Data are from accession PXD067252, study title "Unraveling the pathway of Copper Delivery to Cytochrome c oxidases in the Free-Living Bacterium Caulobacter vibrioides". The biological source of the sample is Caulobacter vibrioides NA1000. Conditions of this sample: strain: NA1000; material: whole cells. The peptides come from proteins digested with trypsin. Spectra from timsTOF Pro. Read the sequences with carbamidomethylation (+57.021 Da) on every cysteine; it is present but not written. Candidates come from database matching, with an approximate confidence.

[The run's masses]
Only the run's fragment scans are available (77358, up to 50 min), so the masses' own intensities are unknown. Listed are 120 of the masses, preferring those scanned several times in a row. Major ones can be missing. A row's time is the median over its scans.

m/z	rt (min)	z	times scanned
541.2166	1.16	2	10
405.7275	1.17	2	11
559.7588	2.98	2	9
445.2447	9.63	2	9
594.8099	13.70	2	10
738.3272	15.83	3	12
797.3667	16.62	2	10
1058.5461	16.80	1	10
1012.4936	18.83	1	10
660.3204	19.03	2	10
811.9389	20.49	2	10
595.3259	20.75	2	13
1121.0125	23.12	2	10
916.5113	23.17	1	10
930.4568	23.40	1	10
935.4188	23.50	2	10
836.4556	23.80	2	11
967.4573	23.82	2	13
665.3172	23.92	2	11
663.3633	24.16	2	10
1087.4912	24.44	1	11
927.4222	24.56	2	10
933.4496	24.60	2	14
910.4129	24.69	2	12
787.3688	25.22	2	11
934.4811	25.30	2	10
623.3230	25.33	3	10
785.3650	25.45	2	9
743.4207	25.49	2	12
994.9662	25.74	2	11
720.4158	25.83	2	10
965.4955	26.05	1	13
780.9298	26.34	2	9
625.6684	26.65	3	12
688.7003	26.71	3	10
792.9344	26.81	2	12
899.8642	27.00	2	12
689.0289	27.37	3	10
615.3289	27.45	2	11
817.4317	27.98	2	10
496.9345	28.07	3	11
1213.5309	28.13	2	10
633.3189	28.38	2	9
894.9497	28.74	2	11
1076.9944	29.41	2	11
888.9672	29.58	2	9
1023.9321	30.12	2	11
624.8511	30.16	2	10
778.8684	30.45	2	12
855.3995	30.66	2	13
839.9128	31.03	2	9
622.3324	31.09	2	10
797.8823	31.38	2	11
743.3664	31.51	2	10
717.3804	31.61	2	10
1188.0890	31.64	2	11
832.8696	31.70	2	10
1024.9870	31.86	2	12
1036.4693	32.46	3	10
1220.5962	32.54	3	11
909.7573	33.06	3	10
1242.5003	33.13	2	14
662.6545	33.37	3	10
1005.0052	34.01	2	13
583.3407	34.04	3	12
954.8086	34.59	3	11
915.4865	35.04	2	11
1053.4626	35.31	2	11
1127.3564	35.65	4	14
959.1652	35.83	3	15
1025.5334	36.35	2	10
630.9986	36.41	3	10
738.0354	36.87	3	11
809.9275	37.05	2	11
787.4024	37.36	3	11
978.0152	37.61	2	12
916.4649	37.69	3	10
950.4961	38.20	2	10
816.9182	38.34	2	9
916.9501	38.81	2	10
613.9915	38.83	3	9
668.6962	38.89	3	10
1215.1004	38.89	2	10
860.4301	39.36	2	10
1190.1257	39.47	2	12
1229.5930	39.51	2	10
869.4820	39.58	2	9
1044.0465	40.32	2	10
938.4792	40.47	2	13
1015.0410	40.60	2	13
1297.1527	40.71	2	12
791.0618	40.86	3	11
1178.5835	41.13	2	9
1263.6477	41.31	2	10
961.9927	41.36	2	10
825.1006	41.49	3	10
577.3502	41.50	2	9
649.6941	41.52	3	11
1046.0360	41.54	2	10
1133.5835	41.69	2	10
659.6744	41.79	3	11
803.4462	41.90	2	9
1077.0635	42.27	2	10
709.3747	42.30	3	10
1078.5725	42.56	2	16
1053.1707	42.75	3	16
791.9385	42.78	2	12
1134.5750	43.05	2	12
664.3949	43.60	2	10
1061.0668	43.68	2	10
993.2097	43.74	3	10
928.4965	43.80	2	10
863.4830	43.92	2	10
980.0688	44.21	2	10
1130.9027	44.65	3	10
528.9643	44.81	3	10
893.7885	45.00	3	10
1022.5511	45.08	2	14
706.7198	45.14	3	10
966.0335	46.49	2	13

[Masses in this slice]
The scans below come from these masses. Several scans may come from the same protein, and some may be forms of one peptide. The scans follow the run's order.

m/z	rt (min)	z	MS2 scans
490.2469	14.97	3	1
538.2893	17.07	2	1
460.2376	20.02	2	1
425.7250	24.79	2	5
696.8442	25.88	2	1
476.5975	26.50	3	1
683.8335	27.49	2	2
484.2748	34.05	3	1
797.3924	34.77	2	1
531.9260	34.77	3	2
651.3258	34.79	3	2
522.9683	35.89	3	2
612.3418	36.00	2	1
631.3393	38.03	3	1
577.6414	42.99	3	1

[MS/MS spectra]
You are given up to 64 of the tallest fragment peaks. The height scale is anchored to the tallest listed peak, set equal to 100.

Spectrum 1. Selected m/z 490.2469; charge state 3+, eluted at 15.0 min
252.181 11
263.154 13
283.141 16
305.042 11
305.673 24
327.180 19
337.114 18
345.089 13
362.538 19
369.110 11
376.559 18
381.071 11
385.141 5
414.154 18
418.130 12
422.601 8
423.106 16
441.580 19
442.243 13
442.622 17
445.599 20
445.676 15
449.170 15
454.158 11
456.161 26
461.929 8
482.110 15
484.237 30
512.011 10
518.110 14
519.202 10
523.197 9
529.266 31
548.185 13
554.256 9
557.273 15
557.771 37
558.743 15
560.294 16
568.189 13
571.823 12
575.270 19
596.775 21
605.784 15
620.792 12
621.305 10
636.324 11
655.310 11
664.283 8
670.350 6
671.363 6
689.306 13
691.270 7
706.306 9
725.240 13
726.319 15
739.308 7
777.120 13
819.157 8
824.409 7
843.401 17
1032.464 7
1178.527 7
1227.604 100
Fragment assignments: 575.270 y5, 843.401 y9, 557.273 y12(2+), 1227.604 y13, 442.243 y4-18, 605.784 y13-17(2+), 1178.527 b13-17, 484.237 p-18(3+)
Best match: QLNGGRPGGGDEGVR
Probability: 90%
From: Cell development regulator SpmY (spmY, A0A0H3C7R4)

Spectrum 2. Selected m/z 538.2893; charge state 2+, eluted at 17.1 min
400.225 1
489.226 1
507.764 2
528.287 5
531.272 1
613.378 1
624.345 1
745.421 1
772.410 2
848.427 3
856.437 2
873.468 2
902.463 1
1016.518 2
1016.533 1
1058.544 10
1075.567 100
Fragment assignments: 848.427 y7, 400.225 b4, 528.287 b5, 772.410 b7, 624.345 b6-17, 1075.567 p
Best match: RATAQLMER
Probability: 90%
From: Transcription elongation factor GreB (greB, A0A0H3C8P2)

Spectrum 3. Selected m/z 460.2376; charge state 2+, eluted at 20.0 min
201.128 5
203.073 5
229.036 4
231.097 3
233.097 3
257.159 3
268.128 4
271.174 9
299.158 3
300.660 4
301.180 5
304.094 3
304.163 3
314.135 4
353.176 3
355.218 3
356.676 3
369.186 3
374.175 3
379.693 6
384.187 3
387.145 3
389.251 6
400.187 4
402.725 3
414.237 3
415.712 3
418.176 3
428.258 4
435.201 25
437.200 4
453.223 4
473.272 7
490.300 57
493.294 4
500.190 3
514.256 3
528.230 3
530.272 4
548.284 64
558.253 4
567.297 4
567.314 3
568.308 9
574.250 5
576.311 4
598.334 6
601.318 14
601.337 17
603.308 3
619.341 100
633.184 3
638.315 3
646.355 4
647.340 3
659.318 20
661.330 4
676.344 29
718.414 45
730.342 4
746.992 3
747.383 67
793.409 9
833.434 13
Fragment assignments: 304.163 y2, 435.201 y3, 548.284 y4, 676.344 y5, 747.383 y6, 418.176 y3-17, 530.272 y4-18, 659.318 y5-17, 415.712 y7-18(2+), 374.175 int LME, 414.237 int TAQL
Best match: ATAQLMER
Probability: 99%
From: Transcription elongation factor GreB (greB, A0A0H3C8P2)
Likely interfering peptide: SDVETTLR, 2+, precursor 460.74. Ions: 389.251 y3, 490.300 y4, 619.341 y5, 718.414 y6, 833.434 y7

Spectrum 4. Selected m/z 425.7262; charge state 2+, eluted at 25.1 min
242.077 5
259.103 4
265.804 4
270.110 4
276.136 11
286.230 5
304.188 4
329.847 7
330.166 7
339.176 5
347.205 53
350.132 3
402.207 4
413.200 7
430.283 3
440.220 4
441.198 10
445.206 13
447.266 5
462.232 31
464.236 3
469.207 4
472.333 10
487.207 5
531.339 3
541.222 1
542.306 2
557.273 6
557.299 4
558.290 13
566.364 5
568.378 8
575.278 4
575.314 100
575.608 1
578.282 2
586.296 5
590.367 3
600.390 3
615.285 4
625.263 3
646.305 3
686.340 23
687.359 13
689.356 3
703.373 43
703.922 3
Fragment assignments: 347.205 y3, 462.232 y4, 575.314 y5, 703.373 y6, 276.136 b2, 445.206 y4-17, 557.299 y5-18, 558.290 y5-17, 686.340 y6-17, 259.103 b2-17, 330.166 int LDT
Best match: FQLDTAR
Probability: 99%
From: Cell development regulator SpmY (spmY, A0A0H3C7R4)

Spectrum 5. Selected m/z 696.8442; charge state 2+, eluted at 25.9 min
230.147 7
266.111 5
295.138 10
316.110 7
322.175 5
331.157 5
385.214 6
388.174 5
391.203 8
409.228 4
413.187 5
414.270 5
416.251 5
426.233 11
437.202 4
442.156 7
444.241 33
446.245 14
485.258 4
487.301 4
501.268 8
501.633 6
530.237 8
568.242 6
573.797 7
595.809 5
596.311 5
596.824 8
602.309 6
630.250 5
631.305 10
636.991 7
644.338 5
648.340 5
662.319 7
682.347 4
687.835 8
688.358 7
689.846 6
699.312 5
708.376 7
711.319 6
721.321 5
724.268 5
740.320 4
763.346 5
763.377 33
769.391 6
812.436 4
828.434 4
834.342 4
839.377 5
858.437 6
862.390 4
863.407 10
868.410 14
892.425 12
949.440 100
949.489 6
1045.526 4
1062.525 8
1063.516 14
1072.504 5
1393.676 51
Fragment assignments: 662.319 y6, 763.377 y7, 892.425 y8, 949.440 y9, 1062.525 y10, 595.809 y11(2+), 331.157 b3, 444.241 b4, 501.268 b5, 862.390 b8, 426.233 b4-18, 416.251 a4, 687.835 p-18(2+), 596.311 y11(2+) isotope
Best match: SDKIGETMALGDR
Probability: 99%
From: TetR-family transcriptional regulator (CCNA_01248, A0A0H3C8Z6)

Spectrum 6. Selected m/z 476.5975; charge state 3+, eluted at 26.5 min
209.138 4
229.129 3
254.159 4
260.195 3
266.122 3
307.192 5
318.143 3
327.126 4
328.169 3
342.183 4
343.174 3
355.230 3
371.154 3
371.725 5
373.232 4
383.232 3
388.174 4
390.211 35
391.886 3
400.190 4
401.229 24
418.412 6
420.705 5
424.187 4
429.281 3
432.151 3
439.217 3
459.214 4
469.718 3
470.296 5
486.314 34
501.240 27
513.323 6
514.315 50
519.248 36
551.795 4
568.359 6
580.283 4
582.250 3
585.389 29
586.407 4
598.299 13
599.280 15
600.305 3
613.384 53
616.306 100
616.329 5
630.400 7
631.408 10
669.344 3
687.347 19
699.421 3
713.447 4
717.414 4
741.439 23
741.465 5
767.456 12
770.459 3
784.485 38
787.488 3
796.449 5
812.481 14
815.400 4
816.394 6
Fragment assignments: 390.211 y4, 519.248 y5, 616.306 y6, 687.347 y7, 815.400 y8, 254.159 b2, 401.229 b3, 514.315 b4, 613.384 b5, 307.192 b5(2+), 741.439 b6, 812.481 b7, 229.129 y2-17, 501.240 y5-18, 598.299 y6-18, 599.280 y6-17, 669.344 y7-18, 373.232 a3, 585.389 a5, 713.447 a6, 784.485 a7, 371.154 int PEGS
Best match: RPFIVQAPEGSAR
Probability: 99%
From: FecR family protein (CCNA_01188, A0A0H3C6Q0)

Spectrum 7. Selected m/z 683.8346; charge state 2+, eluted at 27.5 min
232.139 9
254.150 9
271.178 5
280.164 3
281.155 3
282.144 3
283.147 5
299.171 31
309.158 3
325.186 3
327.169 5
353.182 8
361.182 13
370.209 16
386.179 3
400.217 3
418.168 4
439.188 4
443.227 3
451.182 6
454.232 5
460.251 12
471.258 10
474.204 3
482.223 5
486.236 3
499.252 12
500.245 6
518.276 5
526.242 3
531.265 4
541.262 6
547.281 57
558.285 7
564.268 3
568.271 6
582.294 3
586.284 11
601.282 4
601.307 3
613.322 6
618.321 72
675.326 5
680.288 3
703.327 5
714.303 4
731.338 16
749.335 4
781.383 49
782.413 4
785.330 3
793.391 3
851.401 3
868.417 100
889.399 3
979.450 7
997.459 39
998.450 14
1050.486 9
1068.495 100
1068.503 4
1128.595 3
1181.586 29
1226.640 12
Fragment assignments: 232.139 y2, 361.182 y3, 460.251 y4, 547.281 y5, 618.321 y6, 781.383 y7, 868.417 y8, 997.459 y9, 1068.495 y10, 1181.586 y11, 299.171 b3, 370.209 b4, 499.252 b5, 586.284 b6, 443.227 y4-17, 979.450 y9-18, 1050.486 y10-18, 526.242 y10-17(2+), 582.294 y11-18(2+), 282.144 b3-17, 353.182 b4-17, 482.223 b5-17, 568.271 b6-18, 731.338 b7-18, 889.399 b9-18, 271.178 a3, 471.258 a5, 558.285 a6, 675.326 p-17(2+), 451.182 int AESY
Best match: ANIAESYASVEGR
Probability: 99%
From: SsrA-binding protein (smpB, B8H482)

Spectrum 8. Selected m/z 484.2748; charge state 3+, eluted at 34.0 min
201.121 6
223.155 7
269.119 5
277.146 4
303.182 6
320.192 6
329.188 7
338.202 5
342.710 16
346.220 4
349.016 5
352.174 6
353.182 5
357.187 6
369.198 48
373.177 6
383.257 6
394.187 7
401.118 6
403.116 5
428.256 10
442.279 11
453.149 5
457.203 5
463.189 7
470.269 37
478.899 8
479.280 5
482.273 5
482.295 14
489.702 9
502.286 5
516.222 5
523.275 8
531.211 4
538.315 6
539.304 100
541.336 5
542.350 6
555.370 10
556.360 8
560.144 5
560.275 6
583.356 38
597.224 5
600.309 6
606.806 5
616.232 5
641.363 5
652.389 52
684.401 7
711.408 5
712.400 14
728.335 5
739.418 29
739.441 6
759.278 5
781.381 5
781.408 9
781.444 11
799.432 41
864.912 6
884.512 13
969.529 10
Fragment assignments: 369.198 y3, 539.304 y5, 652.389 y6, 739.418 y7, 357.187 b3, 470.269 b4, 583.356 b5, 712.400 b6, 799.432 b7, 969.529 b9, 352.174 y3-17, 482.273 y9-18(2+), 781.408 b7-18, 329.188 a3, 442.279 a4, 684.401 a6, 201.121 int SL
Best match: ARELLESLGLGHR
Probability: 99%
From: Lipoprotein-releasing system ATP-binding protein LolD 2 (lolD2, Q9A6Z7)

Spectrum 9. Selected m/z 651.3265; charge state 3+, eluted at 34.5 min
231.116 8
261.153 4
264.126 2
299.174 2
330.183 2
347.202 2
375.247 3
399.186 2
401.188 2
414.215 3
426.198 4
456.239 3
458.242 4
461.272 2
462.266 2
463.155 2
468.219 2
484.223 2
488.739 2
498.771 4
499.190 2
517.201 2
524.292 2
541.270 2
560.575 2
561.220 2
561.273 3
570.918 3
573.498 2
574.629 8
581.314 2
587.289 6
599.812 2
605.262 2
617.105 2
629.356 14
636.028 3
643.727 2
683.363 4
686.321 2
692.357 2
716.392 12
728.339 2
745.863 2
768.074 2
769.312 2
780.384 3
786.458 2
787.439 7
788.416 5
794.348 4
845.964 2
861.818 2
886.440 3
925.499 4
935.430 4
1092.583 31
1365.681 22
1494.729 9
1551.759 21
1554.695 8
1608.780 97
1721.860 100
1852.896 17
Fragment assignments: 261.153 y3, 461.272 y5, 629.356 y7, 716.392 y8, 787.439 y9, 1092.583 y12, 1365.681 y14, 1494.729 y15, 1551.759 y16, 1608.780 y17, 1721.860 y18, 1852.896 y19, 231.116 b2, 458.242 b5, 587.289 b6, 581.314 y13-18(2+), 561.273 int PAHASP
Best match: VMIGGEWSPAHASPASIGGK
Probability: 99%
From: Glyoxalase family protein (CCNA_01338, A0A0H3C7N5)

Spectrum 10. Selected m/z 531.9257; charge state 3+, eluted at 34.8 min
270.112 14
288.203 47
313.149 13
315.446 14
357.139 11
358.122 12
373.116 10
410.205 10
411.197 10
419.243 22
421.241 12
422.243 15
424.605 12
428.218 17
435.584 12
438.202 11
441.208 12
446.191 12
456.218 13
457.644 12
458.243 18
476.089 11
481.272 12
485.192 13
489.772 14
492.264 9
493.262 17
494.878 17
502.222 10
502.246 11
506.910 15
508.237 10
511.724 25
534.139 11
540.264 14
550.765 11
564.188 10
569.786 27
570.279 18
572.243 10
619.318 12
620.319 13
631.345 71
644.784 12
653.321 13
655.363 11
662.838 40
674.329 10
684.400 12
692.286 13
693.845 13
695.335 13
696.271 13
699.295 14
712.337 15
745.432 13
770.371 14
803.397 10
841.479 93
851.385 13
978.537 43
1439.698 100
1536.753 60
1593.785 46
Fragment assignments: 288.203 y2, 631.345 y5, 841.479 y7, 421.241 y7(2+), 978.537 y8, 489.772 y8(2+), 569.786 y9(2+), 619.318 y10(2+), 662.838 y11(2+), 1439.698 y12, 1536.753 y13, 270.112 b3, 357.139 b4, 438.202 b5-18, 644.784 b12-18(2+), 508.237 int CHPL
Best match: GPDSVCHPLDLDLR
Probability: 99%
From: Uncharacterized protein (CCNA_00263, A0A0H3C6D7)

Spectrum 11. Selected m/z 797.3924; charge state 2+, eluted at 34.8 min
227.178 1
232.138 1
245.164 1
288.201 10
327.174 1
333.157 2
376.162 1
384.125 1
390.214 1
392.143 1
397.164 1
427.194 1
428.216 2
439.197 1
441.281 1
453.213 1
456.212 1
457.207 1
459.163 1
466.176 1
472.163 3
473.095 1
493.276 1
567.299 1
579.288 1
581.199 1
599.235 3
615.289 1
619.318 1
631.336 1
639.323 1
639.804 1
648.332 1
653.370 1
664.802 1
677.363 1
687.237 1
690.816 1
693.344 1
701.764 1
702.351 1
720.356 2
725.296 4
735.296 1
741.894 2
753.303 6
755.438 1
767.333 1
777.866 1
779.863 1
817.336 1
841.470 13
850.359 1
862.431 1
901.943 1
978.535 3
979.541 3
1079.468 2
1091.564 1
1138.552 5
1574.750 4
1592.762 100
The same neutral mass as scan 10, in a different charge state and at about the same time. Shared peaks include that scan's y2, y5, y7, y8 and y10(2+).
Fragment assignments: 288.201 y2, 631.336 y5, 841.470 y7, 978.535 y8, 1138.552 y9, 619.318 y10(2+), 720.356 y12(2+), 456.212 b5, 753.303 b7, 850.359 b8, 735.296 b7-18, 428.216 a5, 725.296 a7, 397.164 int VCH, 979.541 y8 isotope
Best match: GPDSVCHPLDLDLR
Probability: 99%
From: Uncharacterized protein (CCNA_00263, A0A0H3C6D7)

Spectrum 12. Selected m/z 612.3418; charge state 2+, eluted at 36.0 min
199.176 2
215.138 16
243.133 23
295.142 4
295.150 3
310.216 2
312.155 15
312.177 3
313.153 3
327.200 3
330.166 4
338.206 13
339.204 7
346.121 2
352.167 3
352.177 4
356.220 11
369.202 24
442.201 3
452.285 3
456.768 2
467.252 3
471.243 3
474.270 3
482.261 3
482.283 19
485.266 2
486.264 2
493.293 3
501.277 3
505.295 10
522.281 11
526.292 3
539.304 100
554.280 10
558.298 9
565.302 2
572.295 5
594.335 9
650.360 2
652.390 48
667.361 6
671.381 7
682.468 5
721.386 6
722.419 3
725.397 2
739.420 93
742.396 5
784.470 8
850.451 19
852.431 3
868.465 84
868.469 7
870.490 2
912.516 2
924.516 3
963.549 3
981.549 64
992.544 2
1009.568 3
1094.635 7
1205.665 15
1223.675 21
Compared with scan 8, this peptide measures about 227.13 Da lighter. Recurring here: that scan's y3, y5, y6 and y7. Shifted by that mass: that scan's b4 to 243.133 (b2 here), b5 to 356.220 (b3 here), b6 to 485.266 (b4 here), b7 to 572.295 (b5 here), b9 to 742.396 (b7 here).
Fragment assignments: 312.177 y2, 369.202 y3, 482.283 y4, 539.304 y5, 652.390 y6, 739.420 y7, 868.465 y8, 981.549 y9, 1094.635 y10, 243.133 b2, 356.220 b3, 485.266 b4, 572.295 b5, 742.396 b7, 912.516 b9, 295.150 y2-17, 352.177 y3-17, 522.281 y5-17, 850.451 y8-18, 963.549 y9-18, 338.206 b3-18, 467.252 b4-18, 554.280 b5-18, 667.361 b6-18, 215.138 a2, 1223.675 p, 312.155 int LES-18, 330.166 int LES
Best match: ELLESLGLGHR
Probability: 99%
From: Lipoprotein-releasing system ATP-binding protein LolD 2 (lolD2, Q9A6Z7)
Likely interfering peptide: TLPQLIGGATPR, 2+, precursor 612.36. Ions: 501.277 y5, 558.298 y6, 671.381 y7, 784.470 y8

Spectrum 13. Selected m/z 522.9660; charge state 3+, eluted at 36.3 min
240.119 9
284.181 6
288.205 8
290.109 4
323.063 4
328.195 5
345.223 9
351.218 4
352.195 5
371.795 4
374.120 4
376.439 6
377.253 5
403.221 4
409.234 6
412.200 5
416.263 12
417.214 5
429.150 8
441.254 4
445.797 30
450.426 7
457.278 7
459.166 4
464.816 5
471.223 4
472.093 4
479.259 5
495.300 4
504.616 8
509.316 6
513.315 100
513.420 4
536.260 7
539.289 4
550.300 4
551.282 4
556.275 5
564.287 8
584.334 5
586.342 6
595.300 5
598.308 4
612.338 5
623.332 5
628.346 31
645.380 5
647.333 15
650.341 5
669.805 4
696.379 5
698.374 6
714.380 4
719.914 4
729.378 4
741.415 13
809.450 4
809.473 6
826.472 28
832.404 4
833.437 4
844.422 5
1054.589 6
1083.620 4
Fragment assignments: 345.223 y3, 416.263 y4, 513.315 y5, 628.346 y6, 741.415 y7, 612.338 b6, 826.472 b8, 1054.589 b10, 328.195 y3-17, 595.300 b6-17, 809.450 b8-17
Best match: ASDKPITIIDPALGR
Probability: 90%
From: FecR family protein (CCNA_01188, A0A0H3C6Q0)

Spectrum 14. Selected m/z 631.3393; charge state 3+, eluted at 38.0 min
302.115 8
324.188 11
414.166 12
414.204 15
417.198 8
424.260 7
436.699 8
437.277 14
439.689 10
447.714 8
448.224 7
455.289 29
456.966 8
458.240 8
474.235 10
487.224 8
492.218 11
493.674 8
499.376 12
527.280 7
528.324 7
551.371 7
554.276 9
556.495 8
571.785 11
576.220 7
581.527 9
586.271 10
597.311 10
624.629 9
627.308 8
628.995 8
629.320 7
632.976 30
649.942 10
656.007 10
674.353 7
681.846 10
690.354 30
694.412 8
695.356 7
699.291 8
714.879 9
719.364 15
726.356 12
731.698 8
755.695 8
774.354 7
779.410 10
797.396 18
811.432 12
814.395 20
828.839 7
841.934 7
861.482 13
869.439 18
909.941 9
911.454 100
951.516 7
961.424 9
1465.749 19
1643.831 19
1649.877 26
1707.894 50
Fragment assignments: 554.276 y5, 814.395 y7, 911.454 y8, 719.364 y13(2+), 1649.877 y15, 455.289 b4, 447.714 y8-17(2+), 324.188 b3-18, 437.277 b4-18
Best match: EIVLINADIPPYGHANR
Probability: 90%
From: SsrA-binding protein (smpB, B8H482)

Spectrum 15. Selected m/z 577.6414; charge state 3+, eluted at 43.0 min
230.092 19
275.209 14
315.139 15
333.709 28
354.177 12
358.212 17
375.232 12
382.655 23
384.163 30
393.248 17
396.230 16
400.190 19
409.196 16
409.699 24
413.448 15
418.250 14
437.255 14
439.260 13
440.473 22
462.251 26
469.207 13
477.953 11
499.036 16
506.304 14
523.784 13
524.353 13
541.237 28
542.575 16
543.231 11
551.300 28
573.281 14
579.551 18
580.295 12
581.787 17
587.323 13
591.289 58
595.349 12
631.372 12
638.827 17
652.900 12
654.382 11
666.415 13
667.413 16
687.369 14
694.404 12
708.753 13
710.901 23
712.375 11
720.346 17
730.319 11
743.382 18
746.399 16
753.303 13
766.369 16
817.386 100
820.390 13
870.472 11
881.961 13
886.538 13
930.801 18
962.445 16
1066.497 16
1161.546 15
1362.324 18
Fragment assignments: 462.251 y3, 591.289 y4, 817.386 y6, 409.196 y6(2+), 666.415 b6, 333.709 b6(2+), 506.304 b9(2+), 573.281 y4-18, 400.190 y6-18(2+), 1161.546 y9-17, 743.382 y12-18(2+), 687.369 int PLDLFT
Best match: VKPLDLFTPEEWTR
Probability: 90%
From: Fatty acid desaturase (CCNA_03535, A0A0H3CCH6)

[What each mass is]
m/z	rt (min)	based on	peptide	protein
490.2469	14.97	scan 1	QLNGGRPGGGDEGVR	spmY
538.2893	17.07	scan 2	RATAQLMER	greB
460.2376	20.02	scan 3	ATAQLMER	greB
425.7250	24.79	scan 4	FQLDTAR	spmY
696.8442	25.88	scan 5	SDKIGETMALGDR	TetR-family transcriptional regulator (A0A0H3C8Z6)
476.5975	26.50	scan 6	RPFIVQAPEGSAR	FecR family protein (A0A0H3C6Q0)
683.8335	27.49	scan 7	ANIAESYASVEGR	smpB
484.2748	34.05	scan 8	ARELLESLGLGHR	lolD2
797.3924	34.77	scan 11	GPDSVCHPLDLDLR	Uncharacterized protein (A0A0H3C6D7)
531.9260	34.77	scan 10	GPDSVCHPLDLDLR	Uncharacterized protein (A0A0H3C6D7)
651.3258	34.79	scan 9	VMIGGEWSPAHASPASIGGK	Glyoxalase family protein (A0A0H3C7N5)
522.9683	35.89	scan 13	ASDKPITIIDPALGR	FecR family protein (A0A0H3C6Q0)
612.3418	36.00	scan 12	ELLESLGLGHR	lolD2
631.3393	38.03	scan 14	EIVLINADIPPYGHANR	smpB
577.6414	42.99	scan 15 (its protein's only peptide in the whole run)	VKPLDLFTPEEWTR	Fatty acid desaturase (A0A0H3CCH6) (rests on one peptide)

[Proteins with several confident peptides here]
- Scans 1 and 4: 2 peptides of Cell development regulator SpmY (spmY, A0A0H3C7R4). These scans cover residues 202-208 and 322-336 of its 361 residues.
- Scans 2 and 3: 2 peptides of Transcription elongation factor GreB (greB, A0A0H3C8P2). These scans cover residues 80-88 of its 160 residues.
- Scans 6 and 13: 2 peptides of FecR family protein (CCNA_01188, A0A0H3C6Q0). These scans cover residues 157-169 and 255-269 of its 307 residues.
- Scans 7 and 14: 2 peptides of SsrA-binding protein (smpB, B8H482). These scans cover residues 40-69 of its 152 residues.
- Scans 8 and 12: 2 peptides of Lipoprotein-releasing system ATP-binding protein LolD 2 (lolD2, Q9A6Z7). These scans cover residues 126-138 of its 228 residues.